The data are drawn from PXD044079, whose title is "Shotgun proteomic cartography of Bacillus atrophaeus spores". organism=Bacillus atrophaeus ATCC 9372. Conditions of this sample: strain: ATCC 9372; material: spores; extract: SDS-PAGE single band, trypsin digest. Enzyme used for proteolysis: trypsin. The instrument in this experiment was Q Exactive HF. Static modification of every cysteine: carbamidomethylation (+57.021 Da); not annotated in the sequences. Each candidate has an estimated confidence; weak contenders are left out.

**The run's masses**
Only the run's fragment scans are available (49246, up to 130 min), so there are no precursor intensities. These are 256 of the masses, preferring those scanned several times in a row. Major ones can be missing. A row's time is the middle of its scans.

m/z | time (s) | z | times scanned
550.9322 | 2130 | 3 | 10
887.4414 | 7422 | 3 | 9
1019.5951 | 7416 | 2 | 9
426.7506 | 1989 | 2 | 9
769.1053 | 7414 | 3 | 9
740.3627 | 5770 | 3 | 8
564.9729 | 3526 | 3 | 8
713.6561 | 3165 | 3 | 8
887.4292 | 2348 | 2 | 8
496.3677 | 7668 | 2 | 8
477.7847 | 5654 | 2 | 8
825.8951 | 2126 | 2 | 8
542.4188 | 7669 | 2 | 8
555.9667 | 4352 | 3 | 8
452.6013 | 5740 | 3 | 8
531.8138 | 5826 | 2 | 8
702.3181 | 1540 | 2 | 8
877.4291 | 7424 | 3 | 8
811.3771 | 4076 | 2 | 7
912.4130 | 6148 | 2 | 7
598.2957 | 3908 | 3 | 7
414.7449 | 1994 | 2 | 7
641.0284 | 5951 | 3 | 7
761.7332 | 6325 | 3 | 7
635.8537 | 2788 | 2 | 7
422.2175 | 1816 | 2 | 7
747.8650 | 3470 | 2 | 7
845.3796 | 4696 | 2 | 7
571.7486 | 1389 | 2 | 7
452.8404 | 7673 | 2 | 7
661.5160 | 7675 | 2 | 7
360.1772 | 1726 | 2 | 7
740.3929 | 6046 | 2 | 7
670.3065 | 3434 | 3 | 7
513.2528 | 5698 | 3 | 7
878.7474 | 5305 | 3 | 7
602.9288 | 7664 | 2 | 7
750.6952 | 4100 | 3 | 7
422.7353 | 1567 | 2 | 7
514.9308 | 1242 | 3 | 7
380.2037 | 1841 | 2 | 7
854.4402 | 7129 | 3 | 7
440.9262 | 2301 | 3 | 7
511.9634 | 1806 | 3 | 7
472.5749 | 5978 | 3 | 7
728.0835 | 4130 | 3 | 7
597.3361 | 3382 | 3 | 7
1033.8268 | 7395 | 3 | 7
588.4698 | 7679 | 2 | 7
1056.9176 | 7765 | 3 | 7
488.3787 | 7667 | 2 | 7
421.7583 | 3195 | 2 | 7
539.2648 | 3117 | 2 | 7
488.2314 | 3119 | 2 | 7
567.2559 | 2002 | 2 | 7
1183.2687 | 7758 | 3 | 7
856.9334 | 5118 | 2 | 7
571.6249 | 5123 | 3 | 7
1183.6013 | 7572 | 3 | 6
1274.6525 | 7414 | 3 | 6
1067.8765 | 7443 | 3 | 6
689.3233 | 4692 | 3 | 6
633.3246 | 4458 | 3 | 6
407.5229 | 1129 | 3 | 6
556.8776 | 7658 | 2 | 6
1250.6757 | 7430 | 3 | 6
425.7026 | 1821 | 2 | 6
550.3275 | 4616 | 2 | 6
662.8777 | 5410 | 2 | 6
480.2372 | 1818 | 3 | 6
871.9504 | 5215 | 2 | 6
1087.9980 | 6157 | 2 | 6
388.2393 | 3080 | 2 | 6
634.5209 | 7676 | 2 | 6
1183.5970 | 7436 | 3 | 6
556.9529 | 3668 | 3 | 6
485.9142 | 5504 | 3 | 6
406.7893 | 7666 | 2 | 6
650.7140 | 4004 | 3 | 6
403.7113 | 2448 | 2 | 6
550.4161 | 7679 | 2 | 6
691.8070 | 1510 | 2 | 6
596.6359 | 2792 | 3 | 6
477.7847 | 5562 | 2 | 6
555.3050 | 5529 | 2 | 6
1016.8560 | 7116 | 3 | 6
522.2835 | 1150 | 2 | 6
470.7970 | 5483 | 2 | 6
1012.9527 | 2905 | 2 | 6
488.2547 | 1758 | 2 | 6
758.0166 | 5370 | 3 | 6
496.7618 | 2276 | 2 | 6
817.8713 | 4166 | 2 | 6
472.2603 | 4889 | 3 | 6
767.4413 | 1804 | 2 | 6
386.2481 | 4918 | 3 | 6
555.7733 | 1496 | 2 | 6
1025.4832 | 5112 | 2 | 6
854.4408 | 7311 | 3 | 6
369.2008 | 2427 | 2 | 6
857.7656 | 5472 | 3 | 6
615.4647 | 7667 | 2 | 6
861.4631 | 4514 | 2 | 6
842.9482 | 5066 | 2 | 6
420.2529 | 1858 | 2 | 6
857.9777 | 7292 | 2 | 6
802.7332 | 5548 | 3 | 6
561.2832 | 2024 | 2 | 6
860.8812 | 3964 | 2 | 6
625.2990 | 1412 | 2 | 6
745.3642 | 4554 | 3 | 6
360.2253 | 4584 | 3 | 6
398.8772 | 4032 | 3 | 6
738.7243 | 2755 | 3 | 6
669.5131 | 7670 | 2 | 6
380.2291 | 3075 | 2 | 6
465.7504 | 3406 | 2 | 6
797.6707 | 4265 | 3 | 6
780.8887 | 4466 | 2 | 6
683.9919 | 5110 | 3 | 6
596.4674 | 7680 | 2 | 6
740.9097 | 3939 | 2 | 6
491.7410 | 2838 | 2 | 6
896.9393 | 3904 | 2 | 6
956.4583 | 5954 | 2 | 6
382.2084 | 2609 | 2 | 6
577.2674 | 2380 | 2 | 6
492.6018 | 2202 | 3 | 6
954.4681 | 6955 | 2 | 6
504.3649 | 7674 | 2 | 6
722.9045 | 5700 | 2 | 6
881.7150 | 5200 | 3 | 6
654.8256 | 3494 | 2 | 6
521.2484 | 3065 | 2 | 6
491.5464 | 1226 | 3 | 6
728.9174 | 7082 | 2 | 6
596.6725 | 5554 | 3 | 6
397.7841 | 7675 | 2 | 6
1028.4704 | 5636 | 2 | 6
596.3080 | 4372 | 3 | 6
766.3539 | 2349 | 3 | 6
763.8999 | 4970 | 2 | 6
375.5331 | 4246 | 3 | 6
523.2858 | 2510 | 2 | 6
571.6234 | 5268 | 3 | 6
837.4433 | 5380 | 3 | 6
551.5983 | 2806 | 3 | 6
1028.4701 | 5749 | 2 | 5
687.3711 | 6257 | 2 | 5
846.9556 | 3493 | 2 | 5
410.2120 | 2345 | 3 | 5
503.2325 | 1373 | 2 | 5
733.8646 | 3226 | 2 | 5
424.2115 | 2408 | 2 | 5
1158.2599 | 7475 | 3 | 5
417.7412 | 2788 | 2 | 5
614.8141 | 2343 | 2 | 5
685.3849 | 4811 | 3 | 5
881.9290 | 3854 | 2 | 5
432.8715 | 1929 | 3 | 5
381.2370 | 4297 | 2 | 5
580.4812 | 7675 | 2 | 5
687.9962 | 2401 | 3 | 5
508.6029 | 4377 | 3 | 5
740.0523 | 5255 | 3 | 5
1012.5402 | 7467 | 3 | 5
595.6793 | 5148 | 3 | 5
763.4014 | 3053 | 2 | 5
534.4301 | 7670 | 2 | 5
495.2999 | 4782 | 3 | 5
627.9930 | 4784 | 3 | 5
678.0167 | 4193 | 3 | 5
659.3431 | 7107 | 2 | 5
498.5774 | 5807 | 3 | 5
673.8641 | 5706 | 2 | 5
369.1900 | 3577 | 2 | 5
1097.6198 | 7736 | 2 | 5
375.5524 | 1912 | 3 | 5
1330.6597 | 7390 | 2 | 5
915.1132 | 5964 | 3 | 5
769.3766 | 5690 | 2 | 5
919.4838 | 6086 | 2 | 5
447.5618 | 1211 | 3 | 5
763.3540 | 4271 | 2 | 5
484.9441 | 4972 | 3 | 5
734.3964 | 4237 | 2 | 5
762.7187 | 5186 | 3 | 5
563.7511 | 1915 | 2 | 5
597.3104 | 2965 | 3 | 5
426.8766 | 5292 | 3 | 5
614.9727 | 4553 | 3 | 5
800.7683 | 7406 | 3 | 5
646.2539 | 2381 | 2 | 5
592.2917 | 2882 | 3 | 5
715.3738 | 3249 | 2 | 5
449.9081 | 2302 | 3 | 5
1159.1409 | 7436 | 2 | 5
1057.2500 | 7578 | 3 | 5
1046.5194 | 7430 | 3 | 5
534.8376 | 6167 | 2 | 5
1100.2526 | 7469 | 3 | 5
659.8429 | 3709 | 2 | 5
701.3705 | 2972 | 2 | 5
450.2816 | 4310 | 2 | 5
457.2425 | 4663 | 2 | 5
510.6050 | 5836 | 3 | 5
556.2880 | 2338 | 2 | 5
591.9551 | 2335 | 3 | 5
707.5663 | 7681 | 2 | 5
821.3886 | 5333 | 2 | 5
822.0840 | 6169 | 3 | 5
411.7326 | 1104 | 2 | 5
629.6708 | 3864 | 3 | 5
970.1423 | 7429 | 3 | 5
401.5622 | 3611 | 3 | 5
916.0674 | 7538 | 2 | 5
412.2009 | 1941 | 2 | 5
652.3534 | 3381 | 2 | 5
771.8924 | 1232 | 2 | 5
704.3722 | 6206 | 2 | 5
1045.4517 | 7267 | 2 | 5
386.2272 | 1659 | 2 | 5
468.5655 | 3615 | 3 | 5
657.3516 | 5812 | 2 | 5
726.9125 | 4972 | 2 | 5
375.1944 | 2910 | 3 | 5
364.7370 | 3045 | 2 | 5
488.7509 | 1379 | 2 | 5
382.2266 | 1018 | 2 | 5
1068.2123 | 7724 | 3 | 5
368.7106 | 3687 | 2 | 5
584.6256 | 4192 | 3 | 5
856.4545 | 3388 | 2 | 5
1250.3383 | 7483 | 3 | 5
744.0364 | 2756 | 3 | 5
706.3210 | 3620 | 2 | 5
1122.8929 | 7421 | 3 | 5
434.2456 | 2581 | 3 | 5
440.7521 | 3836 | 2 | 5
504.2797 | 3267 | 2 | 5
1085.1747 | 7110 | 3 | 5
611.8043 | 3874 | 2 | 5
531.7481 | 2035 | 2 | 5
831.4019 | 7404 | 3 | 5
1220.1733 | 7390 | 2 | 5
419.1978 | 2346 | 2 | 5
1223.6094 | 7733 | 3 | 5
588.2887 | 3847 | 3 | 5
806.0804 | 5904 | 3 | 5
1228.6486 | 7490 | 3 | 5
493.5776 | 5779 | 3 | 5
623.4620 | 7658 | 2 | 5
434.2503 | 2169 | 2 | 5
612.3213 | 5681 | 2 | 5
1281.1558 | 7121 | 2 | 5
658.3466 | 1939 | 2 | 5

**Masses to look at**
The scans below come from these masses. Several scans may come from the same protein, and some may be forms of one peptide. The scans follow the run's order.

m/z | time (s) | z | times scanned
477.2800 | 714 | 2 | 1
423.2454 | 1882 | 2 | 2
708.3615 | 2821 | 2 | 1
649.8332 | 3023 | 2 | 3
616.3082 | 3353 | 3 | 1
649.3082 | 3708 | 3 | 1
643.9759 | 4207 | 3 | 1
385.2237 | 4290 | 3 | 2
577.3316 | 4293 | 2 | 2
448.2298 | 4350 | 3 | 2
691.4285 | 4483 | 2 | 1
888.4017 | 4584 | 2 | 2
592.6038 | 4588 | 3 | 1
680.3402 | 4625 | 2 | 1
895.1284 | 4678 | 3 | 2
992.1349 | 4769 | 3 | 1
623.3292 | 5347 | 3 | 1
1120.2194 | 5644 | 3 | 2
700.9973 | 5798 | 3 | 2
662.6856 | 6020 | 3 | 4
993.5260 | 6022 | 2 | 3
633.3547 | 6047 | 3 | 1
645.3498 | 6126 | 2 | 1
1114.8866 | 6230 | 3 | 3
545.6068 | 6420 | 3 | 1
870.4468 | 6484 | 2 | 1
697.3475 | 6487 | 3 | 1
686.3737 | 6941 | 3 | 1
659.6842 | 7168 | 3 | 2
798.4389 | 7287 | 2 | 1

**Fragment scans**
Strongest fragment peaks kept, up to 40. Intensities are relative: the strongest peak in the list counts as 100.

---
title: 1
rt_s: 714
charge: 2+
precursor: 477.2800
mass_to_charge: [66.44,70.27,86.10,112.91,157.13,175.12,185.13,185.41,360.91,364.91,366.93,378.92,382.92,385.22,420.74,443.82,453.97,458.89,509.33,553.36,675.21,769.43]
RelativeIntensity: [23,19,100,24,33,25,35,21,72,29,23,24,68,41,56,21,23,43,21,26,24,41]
Rank 1: LASELHKR, 99%
From: UvrABC system protein A (uvrA, A0ABM5M1K5)
Peak annotations:
86.10  immonium L/I
157.13  a(2)
175.12  y(1)
185.13  b(2)
385.22  y(6)^2+
420.74  y(7)^2+
553.36  y(4)
769.43  y(6)

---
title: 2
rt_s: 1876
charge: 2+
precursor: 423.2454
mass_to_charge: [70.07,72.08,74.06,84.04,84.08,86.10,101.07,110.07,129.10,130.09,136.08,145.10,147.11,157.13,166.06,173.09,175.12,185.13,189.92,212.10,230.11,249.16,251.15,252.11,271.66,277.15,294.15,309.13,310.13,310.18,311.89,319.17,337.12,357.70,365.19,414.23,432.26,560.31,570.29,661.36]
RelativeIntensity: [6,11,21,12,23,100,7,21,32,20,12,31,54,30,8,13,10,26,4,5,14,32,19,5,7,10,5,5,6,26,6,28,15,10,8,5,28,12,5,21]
Rank 1: LATQIGSR, 95%; alternatively AITQERK, 5%
More than one sequence is compatible with the scan.
From: UvrABC system protein A (uvrA, A0ABM5M1K5)
Peak annotations (first sequence):
74.06  immonium T
84.04  immonium Q-17
86.10  immonium L/I
101.07  immonium Q
157.13  a(2)
175.12  y(1)
185.13  b(2)
271.66  y(5)-18^2+
319.17  y(3)
357.70  y(7)-18^2+
414.23  b(4)
432.26  y(4)
560.31  y(5)
661.36  y(6)

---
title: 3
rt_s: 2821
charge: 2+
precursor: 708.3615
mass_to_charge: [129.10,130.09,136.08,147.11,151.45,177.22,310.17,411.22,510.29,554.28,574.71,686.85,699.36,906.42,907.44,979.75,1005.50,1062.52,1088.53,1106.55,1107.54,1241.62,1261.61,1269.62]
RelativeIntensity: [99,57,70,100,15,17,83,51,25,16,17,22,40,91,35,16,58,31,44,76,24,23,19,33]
Rank 1: YNRETLEVTYK, 90%
From: UvrABC system protein A (uvrA, A0ABM5M1K5)
Peak annotations:
129.10  y(1)-18
130.09  y(1)-17
136.08  immonium Y
147.11  y(1)
310.17  y(2)
411.22  y(3)
510.29  y(4)
699.36  precursor-18^2+
906.42  b(7)
1005.50  b(8)
1088.53  b(9)-18
1106.55  b(9)
1241.62  a(10)
1269.62  b(10)

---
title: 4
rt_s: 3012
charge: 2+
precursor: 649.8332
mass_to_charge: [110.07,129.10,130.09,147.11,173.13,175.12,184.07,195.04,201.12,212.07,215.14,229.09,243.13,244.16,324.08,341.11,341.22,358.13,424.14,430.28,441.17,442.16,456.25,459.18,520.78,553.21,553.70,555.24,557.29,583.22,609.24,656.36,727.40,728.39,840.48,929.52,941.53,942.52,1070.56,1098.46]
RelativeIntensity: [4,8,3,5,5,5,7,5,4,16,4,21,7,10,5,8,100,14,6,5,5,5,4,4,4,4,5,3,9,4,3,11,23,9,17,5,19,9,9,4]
Rank 1: NNETLAVTDPPK, 99%
From: CotJC protein (BATR1942_10415, A0ABM5LYM1)
Peak annotations:
129.10  y(1)-18
130.09  y(1)-17
147.11  y(1)
173.13  int(VT-28)
201.12  int(VT)
212.07  b(2)-17
215.14  int(TL)
229.09  b(2)
244.16  y(2)
341.11  b(3)-17
341.22  y(3)
358.13  b(3)
441.17  b(4)-18
442.16  b(4)-17
456.25  y(4)
459.18  b(4)
555.24  b(5)-17
557.29  y(5)
656.36  y(6)
727.40  y(7)
840.48  y(8)
941.53  y(9)
1070.56  y(10)

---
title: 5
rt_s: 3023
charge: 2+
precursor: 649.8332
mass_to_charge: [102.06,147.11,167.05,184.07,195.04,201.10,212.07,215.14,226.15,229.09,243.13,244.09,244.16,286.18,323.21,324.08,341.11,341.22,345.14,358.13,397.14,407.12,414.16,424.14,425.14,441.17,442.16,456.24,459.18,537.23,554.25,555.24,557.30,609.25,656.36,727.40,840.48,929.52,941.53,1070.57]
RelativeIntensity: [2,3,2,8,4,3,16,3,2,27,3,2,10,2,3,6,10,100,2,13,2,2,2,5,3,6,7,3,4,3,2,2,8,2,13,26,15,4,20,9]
The same precursor as scan 4 and at about the same time. Recurring here: scan 4's y(3), y(4), y(5), y(6), y(7), y(8), y(9) and y(10).
Rank 1: NNETLAVTDPPK, 99%
From: CotJC protein (BATR1942_10415, A0ABM5LYM1)
Peak annotations:
102.06  immonium E
147.11  y(1)
201.10  a(2)
212.07  b(2)-17
215.14  int(TL)
226.15  y(2)-18
229.09  b(2)
244.09  int(NE)
244.16  y(2)
286.18  int(TLA)
323.21  y(3)-18
341.11  b(3)-17
341.22  y(3)
345.14  int(NET)
358.13  b(3)
441.17  b(4)-18
442.16  b(4)-17
456.24  y(4)
459.18  b(4)
554.25  b(5)-18
555.24  b(5)-17
557.30  y(5)
656.36  y(6)
727.40  y(7)
840.48  y(8)
941.53  y(9)
1070.57  y(10)

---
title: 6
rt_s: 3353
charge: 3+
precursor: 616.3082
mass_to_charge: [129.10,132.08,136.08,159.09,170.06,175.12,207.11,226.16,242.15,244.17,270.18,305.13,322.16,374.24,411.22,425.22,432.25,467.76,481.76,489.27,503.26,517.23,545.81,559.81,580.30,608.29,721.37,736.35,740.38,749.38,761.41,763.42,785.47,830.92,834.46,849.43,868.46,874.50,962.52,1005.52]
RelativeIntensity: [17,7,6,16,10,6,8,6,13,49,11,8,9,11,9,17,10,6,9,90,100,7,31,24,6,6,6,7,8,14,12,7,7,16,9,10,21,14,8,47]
Rank 1: WYENSGHVITLDKER, 90%
From: Carboxylesterase (BATR1942_14775, A0ABN3ZEH5)
Peak annotations:
136.08  immonium Y
159.09  immonium W
175.12  y(1)
322.16  a(2)
432.25  y(3)
740.38  y(13)-18^2+
749.38  y(13)^2+
761.41  y(6)
830.92  y(14)^2+
874.50  y(7)

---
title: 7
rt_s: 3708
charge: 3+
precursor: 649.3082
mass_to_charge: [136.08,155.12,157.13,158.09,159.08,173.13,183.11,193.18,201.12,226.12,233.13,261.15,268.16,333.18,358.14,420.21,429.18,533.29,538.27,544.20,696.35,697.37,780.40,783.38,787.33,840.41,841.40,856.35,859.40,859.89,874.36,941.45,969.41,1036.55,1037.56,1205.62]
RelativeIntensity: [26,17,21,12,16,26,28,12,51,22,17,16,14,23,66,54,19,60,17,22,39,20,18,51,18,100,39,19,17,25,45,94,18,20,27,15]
Rank 1: EVM[Oxidation]ADKDSLTGSYLSGEK, 90%
From: UvrABC system protein A (uvrA, A0ABM5M1K5)
Peak annotations:
136.08  immonium Y
159.08  int(TG)
201.12  a(2)
333.18  y(3)
358.14  b(3)-18
420.21  y(4)
429.18  b(4)-18
533.29  y(5)
544.20  b(5)-18
696.35  y(6)
783.38  y(7)
787.33  b(7)-18
840.41  y(8)
859.40  y(16)^2+
859.89  y(16)^2+ isotope
874.36  b(8)-18
941.45  y(9)
1036.55  y(10)-18

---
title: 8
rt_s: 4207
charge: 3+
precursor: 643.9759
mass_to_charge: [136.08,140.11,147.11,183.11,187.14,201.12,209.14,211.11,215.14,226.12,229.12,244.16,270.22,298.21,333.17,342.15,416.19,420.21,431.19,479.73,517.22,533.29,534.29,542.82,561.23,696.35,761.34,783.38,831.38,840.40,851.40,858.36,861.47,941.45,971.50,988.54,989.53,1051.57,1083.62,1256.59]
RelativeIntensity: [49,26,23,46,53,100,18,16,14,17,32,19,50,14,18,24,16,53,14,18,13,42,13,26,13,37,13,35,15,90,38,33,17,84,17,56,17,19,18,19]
Relative to scan 7, this peptide measures about 16.00 Da lighter. Recurring here: scan 7's y(3), y(4), y(5), y(6), y(7), y(8) and y(9). Shifted by that mass, divided by the ion's charge: scan 7's y(16)^2+ to 851.40.
Rank 1: EVMADKDSLTGSYLSGEK, 99%
From: UvrABC system protein A (uvrA, A0ABM5M1K5)
Peak annotations:
136.08  immonium Y
147.11  y(1)
187.14  int(LT-28)
201.12  a(2)
211.11  b(2)-18
215.14  int(LT)
229.12  b(2)
333.17  y(3)
342.15  b(3)-18
420.21  y(4)
431.19  b(4)
533.29  y(5)
696.35  y(6)
783.38  y(7)
840.40  y(8)
851.40  y(16)^2+
858.36  b(8)-18
941.45  y(9)
1256.59  y(12)

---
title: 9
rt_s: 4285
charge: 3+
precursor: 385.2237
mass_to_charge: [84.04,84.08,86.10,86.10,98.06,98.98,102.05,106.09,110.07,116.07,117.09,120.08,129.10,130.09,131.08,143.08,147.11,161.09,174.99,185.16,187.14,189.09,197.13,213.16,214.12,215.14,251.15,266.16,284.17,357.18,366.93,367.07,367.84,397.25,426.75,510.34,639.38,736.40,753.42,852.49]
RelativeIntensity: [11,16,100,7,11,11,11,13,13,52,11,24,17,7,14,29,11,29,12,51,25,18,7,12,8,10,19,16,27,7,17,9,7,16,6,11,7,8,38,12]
Rank 1: STLVNEILHK, 99%
From: UvrABC system protein A (uvrA, A0ABM5M1K5)
Peak annotations:
84.04  immonium E-18
84.08  immonium K-17
86.10  immonium L/I
102.05  immonium E
110.07  immonium H
129.10  y(1)-18
130.09  y(1)-17
147.11  y(1)
161.09  a(2)
185.16  int(LV-28)
187.14  int(TL-28)
189.09  b(2)
197.13  int(TL-18)
213.16  int(LV)
214.12  int(VN)
215.14  int(TL)
251.15  int(LH)
266.16  y(2)-18
284.17  y(2)
357.18  int(NEI)
397.25  y(3)
426.75  y(7)^2+
510.34  y(4)
639.38  y(5)
736.40  y(6)-17
753.42  y(6)
852.49  y(7)

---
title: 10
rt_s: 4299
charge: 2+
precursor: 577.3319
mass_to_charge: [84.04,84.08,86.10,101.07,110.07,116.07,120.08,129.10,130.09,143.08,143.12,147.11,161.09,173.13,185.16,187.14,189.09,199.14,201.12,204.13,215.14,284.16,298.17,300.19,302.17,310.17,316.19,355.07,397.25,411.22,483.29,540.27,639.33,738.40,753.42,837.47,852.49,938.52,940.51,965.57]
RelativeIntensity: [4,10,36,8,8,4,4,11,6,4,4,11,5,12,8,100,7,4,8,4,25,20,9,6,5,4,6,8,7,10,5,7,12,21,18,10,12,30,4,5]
The same neutral mass as scan 9, in a different charge state and at about the same time. The peaks in common include scan 9's b(2), y(1), y(3), y(6) and y(7).
Rank 1: STLVNEILHK, 90%
From: UvrABC system protein A (uvrA, A0ABM5M1K5)
Peak annotations:
84.04  immonium E-18
84.08  immonium K-17
86.10  immonium L/I
110.07  immonium H
129.10  y(1)-18
130.09  y(1)-17
147.11  y(1)
161.09  a(2)
189.09  b(2)
284.16  b(3)-18
302.17  b(3)
397.25  y(3)
483.29  y(8)^2+
753.42  y(6)
852.49  y(7)
965.57  y(8)
Apparently also in the isolation window: TITVVVETYK (2+, m/z 576.83): b(2) 215.14, y(2) 310.17, b(3) 316.19, y(3) 411.22, y(4) 540.27, y(5) 639.33, y(6) 738.40, y(7) 837.47, y(8) 938.52

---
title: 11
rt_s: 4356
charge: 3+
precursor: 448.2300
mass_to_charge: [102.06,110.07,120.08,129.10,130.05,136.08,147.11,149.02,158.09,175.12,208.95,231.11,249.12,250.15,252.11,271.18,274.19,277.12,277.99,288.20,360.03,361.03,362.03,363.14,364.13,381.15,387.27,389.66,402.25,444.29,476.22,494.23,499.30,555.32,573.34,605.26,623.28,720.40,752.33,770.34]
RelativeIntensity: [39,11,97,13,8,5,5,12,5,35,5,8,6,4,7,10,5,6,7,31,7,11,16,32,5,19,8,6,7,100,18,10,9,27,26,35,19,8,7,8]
Rank 1: ENHIEFEGVLR, 99%
From: UvrABC system protein A (uvrA, A0ABM5M1K5)
Peak annotations:
102.06  a(1)
110.07  immonium H
120.08  immonium F
158.09  y(1)-17
175.12  y(1)
249.12  int(EF-28)
252.11  int(NH)
271.18  y(2)-17
277.12  int(EF)
288.20  y(2)
363.14  b(3)-18
381.15  b(3)
387.27  y(3)
444.29  y(4)
476.22  b(4)-18
494.23  b(4)
555.32  y(5)-18
573.34  y(5)
605.26  b(5)-18
623.28  b(5)
720.40  y(6)
752.33  b(6)-18
770.34  b(6)

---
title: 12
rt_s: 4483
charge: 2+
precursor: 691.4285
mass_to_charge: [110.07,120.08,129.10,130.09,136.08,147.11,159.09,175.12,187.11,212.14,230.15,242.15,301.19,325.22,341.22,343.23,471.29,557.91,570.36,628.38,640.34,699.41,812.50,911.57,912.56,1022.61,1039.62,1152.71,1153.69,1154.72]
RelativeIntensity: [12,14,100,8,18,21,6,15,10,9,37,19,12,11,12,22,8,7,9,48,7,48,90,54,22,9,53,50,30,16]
Rank 1: TKLQVLAPIVSGR, 99%
From: UvrABC system protein A (uvrA, A0ABM5M1K5)
Peak annotations:
175.12  y(1)
187.11  int(VS)
212.14  b(2)-18
230.15  b(2)
242.15  int(LQ)
325.22  b(3)-18
341.22  int(LQV)
343.23  b(3)
471.29  b(4)
570.36  b(5)
628.38  y(6)
699.41  y(7)
812.50  y(8)
1039.62  y(10)
1152.71  y(11)

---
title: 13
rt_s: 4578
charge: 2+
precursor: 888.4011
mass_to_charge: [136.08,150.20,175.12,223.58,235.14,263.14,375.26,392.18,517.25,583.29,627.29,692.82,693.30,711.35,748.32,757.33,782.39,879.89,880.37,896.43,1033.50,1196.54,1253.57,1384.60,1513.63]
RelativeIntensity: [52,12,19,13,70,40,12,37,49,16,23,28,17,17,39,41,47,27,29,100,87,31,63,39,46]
Rank 1: YVEMGYHNAQFNFR, 99%
From: CotJC protein (BATR1942_10415, A0ABM5LYM1)
Peak annotations:
136.08  immonium Y
175.12  y(1)
235.14  a(2)
263.14  b(2)
392.18  b(3)
517.25  y(8)^2+
583.29  y(4)
627.29  y(10)^2+
692.82  y(11)^2+
711.35  y(5)
748.32  y(12)-18^2+
757.33  y(12)^2+
782.39  y(6)
879.89  precursor-17^2+
880.37  b(7)
896.43  y(7)
1033.50  y(8)
1196.54  y(9)
1253.57  y(10)
1384.60  y(11)
1513.63  y(12)

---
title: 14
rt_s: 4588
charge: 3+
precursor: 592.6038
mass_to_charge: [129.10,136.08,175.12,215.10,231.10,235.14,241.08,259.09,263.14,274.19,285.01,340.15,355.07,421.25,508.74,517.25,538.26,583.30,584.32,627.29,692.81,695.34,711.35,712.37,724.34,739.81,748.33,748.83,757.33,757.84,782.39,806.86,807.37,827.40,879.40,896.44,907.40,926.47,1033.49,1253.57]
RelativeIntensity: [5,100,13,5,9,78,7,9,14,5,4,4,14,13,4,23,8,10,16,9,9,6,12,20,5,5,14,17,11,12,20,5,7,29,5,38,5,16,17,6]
Same neutral mass as scan 13, at another charge and at about the same time. Shared peaks include that scan's y(6), y(7), y(8), y(8)^2+, y(10), y(10)^2+, y(11)^2+ and y(12)^2+.
Rank 1: YVEMGYHNAQFNFR, 99%
From: CotJC protein (BATR1942_10415, A0ABM5LYM1)
Peak annotations:
136.08  immonium Y
175.12  y(1)
235.14  a(2)
263.14  b(2)
508.74  y(8)-17^2+
517.25  y(8)^2+
627.29  y(10)^2+
692.81  y(11)^2+
711.35  y(5)
748.33  y(12)-18^2+
748.83  y(12)-18^2+ isotope
757.33  y(12)^2+
757.84  y(12)^2+ isotope
782.39  y(6)
806.86  y(13)^2+
807.37  y(13)^2+ isotope
879.40  y(7)-17
896.44  y(7)
1033.49  y(8)
1253.57  y(10)

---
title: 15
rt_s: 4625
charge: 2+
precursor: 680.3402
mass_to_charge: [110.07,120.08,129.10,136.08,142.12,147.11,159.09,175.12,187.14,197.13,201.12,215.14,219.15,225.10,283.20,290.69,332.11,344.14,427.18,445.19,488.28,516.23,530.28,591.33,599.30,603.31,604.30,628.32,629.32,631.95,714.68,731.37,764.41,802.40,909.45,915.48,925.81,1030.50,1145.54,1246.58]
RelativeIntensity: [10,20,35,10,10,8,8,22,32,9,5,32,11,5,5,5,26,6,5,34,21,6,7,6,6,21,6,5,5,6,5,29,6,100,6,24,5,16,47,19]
Rank 1: ITDDIAQDALER, 99%
From: Holliday junction branch migration complex subunit RuvB (ruvB, A0ABM5LZR4)
Peak annotations:
175.12  y(1)
187.14  a(2)
197.13  b(2)-18
215.14  b(2)
332.11  int(TDD)
344.14  int(DDI)
427.18  b(4)-18
445.19  b(4)
488.28  y(4)
603.31  y(5)
629.32  b(6)
731.37  y(6)
802.40  y(7)
915.48  y(8)
1030.50  y(9)
1145.54  y(10)
1246.58  y(11)

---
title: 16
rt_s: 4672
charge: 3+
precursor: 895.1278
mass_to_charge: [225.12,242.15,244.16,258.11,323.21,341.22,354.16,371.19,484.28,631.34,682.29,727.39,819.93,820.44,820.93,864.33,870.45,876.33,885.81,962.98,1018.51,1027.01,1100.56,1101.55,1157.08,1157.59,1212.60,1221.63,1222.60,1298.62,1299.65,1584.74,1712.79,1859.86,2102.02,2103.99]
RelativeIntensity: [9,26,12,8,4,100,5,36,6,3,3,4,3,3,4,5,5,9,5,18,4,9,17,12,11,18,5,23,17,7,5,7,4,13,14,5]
Compared with scan 4, this peptide measures about 1384.71 Da heavier. The peaks in common include scan 4's y(2), y(3) and y(7).
Rank 1: IQEIFQGQTPSRNNETLAVTDPPK, 90%
From: CotJC protein (BATR1942_10415, A0ABM5LYM1)
Peak annotations:
225.12  b(2)-17
242.15  b(2)
244.16  y(2)
258.11  int(QE)
323.21  y(3)-18
341.22  y(3)
354.16  b(3)-17
371.19  b(3)
484.28  b(4)
631.34  b(5)
727.39  y(7)
819.93  y(15)^2+
870.45  y(16)^2+
962.98  y(18)^2+
1018.51  y(19)-17^2+
1027.01  y(19)^2+
1100.56  y(20)^2+
1157.08  y(21)^2+
1212.60  b(11)-17
1221.63  y(22)^2+

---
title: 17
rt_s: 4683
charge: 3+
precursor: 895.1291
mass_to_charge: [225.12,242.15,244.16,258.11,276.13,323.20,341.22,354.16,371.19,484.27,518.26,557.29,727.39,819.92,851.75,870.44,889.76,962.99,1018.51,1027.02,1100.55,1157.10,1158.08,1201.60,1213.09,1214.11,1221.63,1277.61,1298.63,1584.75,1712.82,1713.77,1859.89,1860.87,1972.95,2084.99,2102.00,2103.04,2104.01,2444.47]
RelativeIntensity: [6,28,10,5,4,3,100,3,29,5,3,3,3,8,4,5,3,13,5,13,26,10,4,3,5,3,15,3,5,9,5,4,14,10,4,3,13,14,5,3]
Same precursor as scan 16 and at about the same time. Shared peaks include that scan's y(7), y(15)^2+, y(16)^2+, y(18)^2+, y(19)^2+, y(20)^2+, y(21)^2+ and y(22)^2+.
Rank 1: IQEIFQGQTPSRNNETLAVTDPPK, 90%
From: CotJC protein (BATR1942_10415, A0ABM5LYM1)
Peak annotations:
225.12  b(2)-17
242.15  b(2)
244.16  y(2)
258.11  int(QE)
276.13  int(FQ)
323.20  y(3)-18
341.22  y(3)
354.16  b(3)-17
371.19  b(3)
484.27  b(4)
518.26  int(QEIF)
557.29  y(5)
727.39  y(7)
819.92  y(15)^2+
870.44  y(16)^2+
962.99  y(18)^2+
1018.51  y(19)-17^2+
1027.02  y(19)^2+
1100.55  y(20)^2+
1157.10  y(21)^2+
1213.09  y(22)-17^2+
1221.63  y(22)^2+

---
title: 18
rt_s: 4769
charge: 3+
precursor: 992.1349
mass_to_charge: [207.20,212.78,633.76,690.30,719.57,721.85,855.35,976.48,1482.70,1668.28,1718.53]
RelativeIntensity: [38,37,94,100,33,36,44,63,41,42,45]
Rank 1: HDHM[Oxidation]INTESANIIYNEVETDDKQLK isolated at M+1, 40%; alternatively HDHM[Oxidation]INTESANIIYN[Deamidated]EVETDDKQLK, 20%; alternatively anything else, 40%
Either deamidation, or the instrument picked a heavier isotope.
From: Carboxylesterase (BATR1942_14775, A0ABN3ZEH5), if the peptide is right
Peak annotations (first sequence):
633.76  b(11)^2+
690.30  b(12)^2+
976.48  y(8)

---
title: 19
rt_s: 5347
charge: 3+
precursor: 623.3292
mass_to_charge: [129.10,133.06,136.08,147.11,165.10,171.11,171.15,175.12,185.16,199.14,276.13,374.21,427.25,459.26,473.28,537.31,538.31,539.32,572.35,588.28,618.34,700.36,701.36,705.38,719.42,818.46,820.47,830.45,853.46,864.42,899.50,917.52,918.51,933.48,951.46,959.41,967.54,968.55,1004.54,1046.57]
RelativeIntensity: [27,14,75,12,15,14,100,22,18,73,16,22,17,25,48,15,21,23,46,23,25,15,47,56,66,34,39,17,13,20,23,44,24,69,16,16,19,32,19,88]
Rank 1: KNVDMIYSPTFVVQAR, 99%
From: Carboxylesterase (BATR1942_14775, A0ABN3ZEH5)
Peak annotations:
136.08  immonium Y
175.12  y(1)
374.21  y(3)
459.26  y(8)^2+
473.28  y(4)
572.35  y(5)
588.28  b(5)
701.36  b(6)
719.42  y(6)
820.47  y(7)
864.42  b(7)
899.50  y(8)-18
917.52  y(8)
951.46  b(8)
1004.54  y(9)
Apparently also in the isolation window: VVLDISGEALTK (2+, m/z 622.86): y(1) 147.11, b(2) 199.14, b(4) 427.25, y(6) 618.34, y(7) 705.38, y(8) 818.46, y(9) 933.48, y(10) 1046.57

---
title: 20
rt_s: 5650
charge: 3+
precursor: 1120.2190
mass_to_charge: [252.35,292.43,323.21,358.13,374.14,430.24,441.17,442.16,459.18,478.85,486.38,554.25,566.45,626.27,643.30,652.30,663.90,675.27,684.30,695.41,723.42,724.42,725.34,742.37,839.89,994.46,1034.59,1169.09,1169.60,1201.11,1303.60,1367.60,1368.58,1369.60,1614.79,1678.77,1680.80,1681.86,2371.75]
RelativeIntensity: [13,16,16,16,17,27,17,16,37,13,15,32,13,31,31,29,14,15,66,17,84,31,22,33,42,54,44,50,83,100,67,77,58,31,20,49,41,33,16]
Rank 1: NNETLAVTDPPKGFPVPTLPEM[Oxidation]PNEHSPGTR, 90%
From: CotJC protein (BATR1942_10415, A0ABM5LYM1)
Peak annotations:
323.21  int(PPK)
358.13  b(3)
374.14  int(PEM[Oxidation])
430.24  y(4)
441.17  b(4)-18
442.16  b(4)-17
459.18  b(4)
554.25  b(5)-18
626.27  b(6)-17
643.30  b(6)
652.30  y(12)-64^2+
684.30  y(12)^2+
725.34  b(7)-17
742.37  b(7)
839.89  y(15)^2+
994.46  y(9)
1169.09  y(22)-64^2+
1169.60  y(22)-64^2+ isotope
1201.11  y(22)^2+
1303.60  y(12)-64
1367.60  y(12)
1678.77  y(15)

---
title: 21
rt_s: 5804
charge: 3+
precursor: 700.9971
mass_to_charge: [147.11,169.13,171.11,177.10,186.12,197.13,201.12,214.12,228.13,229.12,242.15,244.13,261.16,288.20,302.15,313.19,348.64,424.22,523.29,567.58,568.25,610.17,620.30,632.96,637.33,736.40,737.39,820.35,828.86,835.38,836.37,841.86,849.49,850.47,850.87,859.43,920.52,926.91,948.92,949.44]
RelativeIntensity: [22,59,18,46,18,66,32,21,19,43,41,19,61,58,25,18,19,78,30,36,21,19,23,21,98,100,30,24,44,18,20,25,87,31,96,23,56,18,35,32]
Rank 1: no confident match

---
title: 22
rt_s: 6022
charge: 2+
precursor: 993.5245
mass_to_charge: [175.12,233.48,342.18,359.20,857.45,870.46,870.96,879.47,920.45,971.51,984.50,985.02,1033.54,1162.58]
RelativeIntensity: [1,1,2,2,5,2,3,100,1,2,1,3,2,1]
Rank 1: LDPTRIQEIFQGQTPSR, 90%
From: CotJC protein (BATR1942_10415, A0ABM5LYM1)
Peak annotations:
175.12  y(1)
342.18  y(3)-17
359.20  y(3)
870.46  y(15)-18^2+
870.96  y(15)-17^2+
879.47  y(15)^2+
920.45  y(8)
984.50  precursor-18^2+
985.02  precursor-17^2+
1033.54  y(9)
1162.58  y(10)

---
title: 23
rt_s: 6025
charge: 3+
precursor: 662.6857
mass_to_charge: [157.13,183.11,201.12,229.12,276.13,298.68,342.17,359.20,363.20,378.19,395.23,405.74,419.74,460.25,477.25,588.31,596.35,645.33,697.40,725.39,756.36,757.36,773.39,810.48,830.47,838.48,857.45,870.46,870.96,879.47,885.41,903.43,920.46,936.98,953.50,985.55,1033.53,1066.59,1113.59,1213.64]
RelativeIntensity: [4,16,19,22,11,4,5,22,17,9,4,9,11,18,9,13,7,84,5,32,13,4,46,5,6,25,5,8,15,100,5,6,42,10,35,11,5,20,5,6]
Same neutral mass as scan 22, at another charge and at about the same time. The peaks in common include scan 22's y(3), y(8), y(9) and y(15)^2+.
Rank 1: LDPTRIQEIFQGQTPSR, 99%
From: CotJC protein (BATR1942_10415, A0ABM5LYM1)
Peak annotations:
201.12  a(2)
229.12  b(2)
276.13  int(FQ)
342.17  y(3)-17
359.20  y(3)
378.19  y(7)-18^2+
460.25  y(4)
477.25  b(8)^2+
588.31  y(5)
596.35  int(PTRIQ)
645.33  y(6)
725.39  int(PTRIQE)
756.36  y(7)-17
773.39  y(7)
870.46  y(15)-18^2+
870.96  y(15)-17^2+
879.47  y(15)^2+
903.43  y(8)-17
920.46  y(8)
936.98  y(16)^2+
953.50  b(8)
1033.53  y(9)
1066.59  b(9)

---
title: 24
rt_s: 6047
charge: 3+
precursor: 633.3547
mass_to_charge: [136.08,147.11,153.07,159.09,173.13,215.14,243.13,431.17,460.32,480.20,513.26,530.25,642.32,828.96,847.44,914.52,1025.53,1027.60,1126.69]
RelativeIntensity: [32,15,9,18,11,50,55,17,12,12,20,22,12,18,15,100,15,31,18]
Rank 1: LEVDSDLVIPNKDLSLK, 90%
From: UvrABC system protein A (uvrA, A0ABM5M1K5)
Peak annotations:
147.11  y(1)
215.14  a(2)
243.13  b(2)
431.17  int(EVDS)
460.32  y(4)
914.52  y(8)
1027.60  y(9)
1126.69  y(10)

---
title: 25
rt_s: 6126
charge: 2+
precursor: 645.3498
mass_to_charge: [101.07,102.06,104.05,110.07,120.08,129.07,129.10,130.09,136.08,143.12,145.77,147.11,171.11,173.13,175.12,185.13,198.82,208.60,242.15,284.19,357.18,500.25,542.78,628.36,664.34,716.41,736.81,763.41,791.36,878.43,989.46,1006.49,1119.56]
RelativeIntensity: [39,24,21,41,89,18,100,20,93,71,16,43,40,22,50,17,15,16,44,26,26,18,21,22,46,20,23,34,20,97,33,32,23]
Rank 1: GLLQDVFQQNK, 90%
From: Probable licABCH operon regulator (BATR1942_17255, A0ABM5M2B9)
Peak annotations:
101.07  immonium Q
120.08  immonium F
129.10  y(1)-18
130.09  y(1)-17
143.12  a(2)
147.11  y(1)
171.11  b(2)
242.15  int(LQ)
284.19  b(3)
357.18  int(LQD)
500.25  y(4)-17
664.34  y(5)
763.41  y(6)
878.43  y(7)
989.46  y(8)-17
1006.49  y(8)

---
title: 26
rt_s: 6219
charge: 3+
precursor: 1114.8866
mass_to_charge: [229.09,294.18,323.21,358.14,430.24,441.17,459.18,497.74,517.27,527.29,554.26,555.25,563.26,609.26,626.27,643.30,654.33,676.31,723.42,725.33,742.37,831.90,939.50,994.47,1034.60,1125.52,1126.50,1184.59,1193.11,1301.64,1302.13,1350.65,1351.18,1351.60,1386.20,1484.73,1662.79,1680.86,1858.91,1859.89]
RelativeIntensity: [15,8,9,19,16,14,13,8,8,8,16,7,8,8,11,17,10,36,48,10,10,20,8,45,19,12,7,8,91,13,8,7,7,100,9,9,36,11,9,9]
Against scan 20, this peptide measures about 16.00 Da lighter. Recurring here: that scan's b(3), b(4), b(6), b(7), y(4) and y(9). Shifted by that mass, divided by the ion's charge: that scan's y(12) to 1351.60, y(12)^2+ to 676.31, y(15) to 1662.79, y(15)^2+ to 831.90, y(22)^2+ to 1193.11.
Rank 1: NNETLAVTDPPKGFPVPTLPEMPNEHSPGTR, 99%
From: CotJC protein (BATR1942_10415, A0ABM5LYM1)
Peak annotations:
229.09  b(2)
294.18  int(PVP)
323.21  int(PPK)
358.14  b(3)
430.24  y(4)
441.17  b(4)-18
459.18  b(4)
497.74  y(9)^2+
517.27  y(5)
527.29  int(PPKGF)
554.26  b(5)-18
563.26  y(10)^2+
626.27  b(6)-17
643.30  b(6)
654.33  y(6)
676.31  y(12)^2+
742.37  b(7)
831.90  y(15)^2+
994.47  y(9)
1125.52  y(10)
1184.59  y(22)-17^2+
1193.11  y(22)^2+
1351.60  y(12)
1386.20  y(26)^2+
1484.73  b(14)
1662.79  y(15)
1680.86  b(16)
1858.91  y(17)

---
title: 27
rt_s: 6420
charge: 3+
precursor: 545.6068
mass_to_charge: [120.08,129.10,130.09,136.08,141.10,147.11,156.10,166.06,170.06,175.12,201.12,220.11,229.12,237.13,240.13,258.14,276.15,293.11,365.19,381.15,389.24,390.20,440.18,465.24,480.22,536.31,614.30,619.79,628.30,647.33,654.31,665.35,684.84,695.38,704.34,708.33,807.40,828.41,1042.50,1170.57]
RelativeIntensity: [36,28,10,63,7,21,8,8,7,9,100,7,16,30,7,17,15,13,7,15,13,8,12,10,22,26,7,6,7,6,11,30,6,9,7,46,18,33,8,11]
Rank 1: DIVHQDVYEFLEK, 99%
From: Carboxylesterase (BATR1942_14775, A0ABN3ZEH5)
Peak annotations:
120.08  immonium F
129.10  y(1)-18
130.09  y(1)-17
136.08  immonium Y
147.11  y(1)
201.12  a(2)
229.12  b(2)
237.13  int(VH)
258.14  y(2)-18
276.15  y(2)
293.11  int(YE)
365.19  int(VHQ)
381.15  int(HQD)
389.24  y(3)
390.20  int(EFL)
440.18  int(YEF)
465.24  b(4)
480.22  int(VHQD)
536.31  y(4)
647.33  y(5)-18
654.31  y(10)^2+
665.35  y(5)
708.33  b(6)
807.40  b(7)
828.41  y(6)
1042.50  y(8)
1170.57  y(9)

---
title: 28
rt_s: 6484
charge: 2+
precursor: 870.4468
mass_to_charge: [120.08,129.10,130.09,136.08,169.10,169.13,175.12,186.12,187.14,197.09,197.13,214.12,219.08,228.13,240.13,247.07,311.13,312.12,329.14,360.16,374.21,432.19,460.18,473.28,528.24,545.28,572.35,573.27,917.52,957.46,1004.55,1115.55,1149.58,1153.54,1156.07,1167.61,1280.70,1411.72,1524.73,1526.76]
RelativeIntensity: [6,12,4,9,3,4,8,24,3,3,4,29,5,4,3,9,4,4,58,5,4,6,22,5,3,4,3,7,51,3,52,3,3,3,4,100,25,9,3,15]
Compared with scan 19, this peptide measures about 128.09 Da lighter. The peaks in common include that scan's y(1), y(3), y(4), y(5), y(8) and y(9). Shifted by that mass: that scan's b(5) to 460.18 (b(4) here), b(6) to 573.27 (b(5) here).
Rank 1: NVDMIYSPTFVVQAR, 99%
From: Carboxylesterase (BATR1942_14775, A0ABN3ZEH5)
Peak annotations:
120.08  immonium F
136.08  immonium Y
175.12  y(1)
186.12  a(2)
197.09  b(2)-17
214.12  b(2)
219.08  int(DM-28)
228.13  int(VQ)
247.07  int(DM)
311.13  b(3)-18
312.12  b(3)-17
329.14  b(3)
360.16  int(DMI)
374.21  y(3)
432.19  a(4)
460.18  b(4)
473.28  y(4)
545.28  a(5)
572.35  y(5)
573.27  b(5)
917.52  y(8)
1004.55  y(9)
1167.61  y(10)
1280.70  y(11)
1411.72  y(12)
1526.76  y(13)

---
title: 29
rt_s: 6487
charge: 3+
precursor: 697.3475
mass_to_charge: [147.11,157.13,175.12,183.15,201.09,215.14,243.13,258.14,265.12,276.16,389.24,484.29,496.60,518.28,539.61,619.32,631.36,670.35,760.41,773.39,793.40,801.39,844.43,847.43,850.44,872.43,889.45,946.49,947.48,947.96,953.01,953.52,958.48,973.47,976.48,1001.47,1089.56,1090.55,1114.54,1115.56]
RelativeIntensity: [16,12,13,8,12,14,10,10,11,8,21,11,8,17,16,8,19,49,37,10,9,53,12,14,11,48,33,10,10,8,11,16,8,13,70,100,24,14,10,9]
Rank 1: VRIDGEMAELSEEIELEK, 99%
From: UvrABC system protein A (uvrA, A0ABM5M1K5)
Peak annotations:
147.11  y(1)
201.09  int(AE)
215.14  int(EL-28)
243.13  int(EL)
258.14  y(2)-18
276.16  y(2)
389.24  y(3)
484.29  b(4)
518.28  y(4)
631.36  y(5)
670.35  b(6)
760.41  y(6)
801.39  b(7)
844.43  a(8)
872.43  b(8)
889.45  y(7)
973.47  a(9)
976.48  y(8)
1001.47  b(9)
1089.56  y(9)
1114.54  b(10)

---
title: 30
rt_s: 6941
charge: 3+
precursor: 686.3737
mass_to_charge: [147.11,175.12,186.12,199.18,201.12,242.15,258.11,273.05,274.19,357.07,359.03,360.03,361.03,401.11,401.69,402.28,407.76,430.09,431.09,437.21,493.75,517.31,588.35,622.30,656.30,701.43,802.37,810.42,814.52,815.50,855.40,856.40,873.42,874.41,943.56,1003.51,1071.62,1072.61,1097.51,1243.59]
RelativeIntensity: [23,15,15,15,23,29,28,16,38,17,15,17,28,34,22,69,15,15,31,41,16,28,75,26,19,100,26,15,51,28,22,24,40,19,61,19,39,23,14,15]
Rank 1: TPM[Oxidation]NTLQALQELIADVRK, 98%
From: Carboxylesterase (BATR1942_14775, A0ABN3ZEH5)
Peak annotations:
147.11  y(1)
242.15  int(LQ)
258.11  int(QE)
402.28  y(3)
407.76  y(7)^2+
517.31  y(4)
588.35  y(5)
656.30  b(6)-18
701.43  y(6)
802.37  b(7)
814.52  y(7)
855.40  b(8)-18
856.40  b(8)-17
873.42  b(8)
943.56  y(8)
1071.62  y(9)
1243.59  b(11)

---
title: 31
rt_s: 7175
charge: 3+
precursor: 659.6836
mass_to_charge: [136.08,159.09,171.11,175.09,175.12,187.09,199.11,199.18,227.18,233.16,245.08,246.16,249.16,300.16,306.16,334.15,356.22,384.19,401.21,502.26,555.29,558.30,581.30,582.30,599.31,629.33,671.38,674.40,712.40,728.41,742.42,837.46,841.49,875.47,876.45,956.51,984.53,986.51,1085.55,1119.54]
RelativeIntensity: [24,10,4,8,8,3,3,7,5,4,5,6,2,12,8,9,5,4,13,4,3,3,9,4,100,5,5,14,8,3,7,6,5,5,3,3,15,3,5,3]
Rank 1: no peptide assigned

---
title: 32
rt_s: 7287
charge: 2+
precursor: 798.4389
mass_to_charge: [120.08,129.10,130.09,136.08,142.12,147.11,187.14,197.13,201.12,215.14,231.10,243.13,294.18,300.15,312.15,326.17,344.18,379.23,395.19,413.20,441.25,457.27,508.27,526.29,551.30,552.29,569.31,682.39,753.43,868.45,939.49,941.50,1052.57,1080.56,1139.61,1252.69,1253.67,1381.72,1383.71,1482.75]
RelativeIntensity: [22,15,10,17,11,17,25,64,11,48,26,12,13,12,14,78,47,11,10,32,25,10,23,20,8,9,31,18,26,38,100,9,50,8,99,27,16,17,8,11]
Rank 1: ITELSIADALQFFK, 99%
From: UvrABC system protein A (uvrA, A0ABM5M1K5)
Peak annotations:
120.08  immonium F
129.10  y(1)-18
130.09  y(1)-17
147.11  y(1)
187.14  a(2)
197.13  b(2)-18
201.12  int(LS)
215.14  b(2)
231.10  int(TE)
243.13  int(EL)
294.18  y(2)
300.15  int(IAD)
326.17  b(3)-18
344.18  b(3)
441.25  y(3)
457.27  b(4)
526.29  b(5)-18
551.30  y(4)-18
552.29  y(4)-17
569.31  y(4)
682.39  y(5)
753.43  y(6)
868.45  y(7)
939.49  y(8)
1052.57  y(9)
1139.61  y(10)
1252.69  y(11)

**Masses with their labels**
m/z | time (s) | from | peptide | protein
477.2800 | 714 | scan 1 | LASELHKR | uvrA
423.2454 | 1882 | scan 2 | LATQIGSR | uvrA
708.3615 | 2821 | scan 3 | YNRETLEVTYK | uvrA
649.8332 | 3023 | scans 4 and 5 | NNETLAVTDPPK | CotJC protein (A0ABM5LYM1)
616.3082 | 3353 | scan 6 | WYENSGHVITLDKER | Carboxylesterase (A0ABN3ZEH5)
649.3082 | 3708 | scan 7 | EVM[Oxidation]ADKDSLTGSYLSGEK | uvrA
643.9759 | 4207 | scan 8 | EVMADKDSLTGSYLSGEK | uvrA
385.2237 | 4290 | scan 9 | STLVNEILHK | uvrA
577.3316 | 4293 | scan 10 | STLVNEILHK | uvrA
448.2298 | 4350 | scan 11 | ENHIEFEGVLR | uvrA
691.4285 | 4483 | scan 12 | TKLQVLAPIVSGR | uvrA
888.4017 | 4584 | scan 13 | YVEMGYHNAQFNFR | CotJC protein (A0ABM5LYM1)
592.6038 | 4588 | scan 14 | YVEMGYHNAQFNFR | CotJC protein (A0ABM5LYM1)
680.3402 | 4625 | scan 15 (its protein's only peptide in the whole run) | ITDDIAQDALER | ruvB (rests on one peptide)
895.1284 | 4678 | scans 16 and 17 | IQEIFQGQTPSRNNETLAVTDPPK | CotJC protein (A0ABM5LYM1)
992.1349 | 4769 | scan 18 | HDHM[Oxidation]INTESANIIYNEVETDDKQLK isolated at M+1 (only a guess) | Carboxylesterase (A0ABN3ZEH5), if the peptide is right
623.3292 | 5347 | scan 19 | KNVDMIYSPTFVVQAR | Carboxylesterase (A0ABN3ZEH5)
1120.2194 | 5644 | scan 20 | NNETLAVTDPPKGFPVPTLPEM[Oxidation]PNEHSPGTR | CotJC protein (A0ABM5LYM1)
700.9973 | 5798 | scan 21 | unknown | -
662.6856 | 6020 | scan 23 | LDPTRIQEIFQGQTPSR | CotJC protein (A0ABM5LYM1)
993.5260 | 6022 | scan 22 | LDPTRIQEIFQGQTPSR | CotJC protein (A0ABM5LYM1)
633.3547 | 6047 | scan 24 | LEVDSDLVIPNKDLSLK | uvrA
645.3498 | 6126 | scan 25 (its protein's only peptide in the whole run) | GLLQDVFQQNK | Probable licABCH operon regulator (A0ABM5M2B9) (rests on one peptide)
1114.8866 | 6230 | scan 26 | NNETLAVTDPPKGFPVPTLPEMPNEHSPGTR | CotJC protein (A0ABM5LYM1)
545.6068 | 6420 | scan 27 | DIVHQDVYEFLEK | Carboxylesterase (A0ABN3ZEH5)
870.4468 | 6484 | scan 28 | NVDMIYSPTFVVQAR | Carboxylesterase (A0ABN3ZEH5)
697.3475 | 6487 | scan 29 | VRIDGEMAELSEEIELEK | uvrA
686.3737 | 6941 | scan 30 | TPM[Oxidation]NTLQALQELIADVRK | Carboxylesterase (A0ABN3ZEH5)
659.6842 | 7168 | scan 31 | unknown | -
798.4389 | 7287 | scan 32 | ITELSIADALQFFK | uvrA

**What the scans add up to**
- Scans 1, 2, 3, 7, 8, 9, 10, 11, 12, 24, 29 and 32: 10 peptides of UvrABC system protein A (uvrA, A0ABM5M1K5). These scans cover residues 148-160, 179-196, 286-302, 369-379, 431-444, 497-504, 579-596, 646-655, 769-779 and 838-845 of its 957 residues.
- Scans 4, 5, 13, 14, 16, 17, 20, 22, 23 and 26: 5 peptides of CotJC protein (BATR1942_10415, A0ABM5LYM1). These scans cover residues 220-281 of its 285 residues.
- Scans 6, 19, 27, 28 and 30: 5 peptides of Carboxylesterase (BATR1942_14775, A0ABN3ZEH5). These scans cover residues 158-190 and 216-243 of its 246 residues. Scan 18 may belong here too.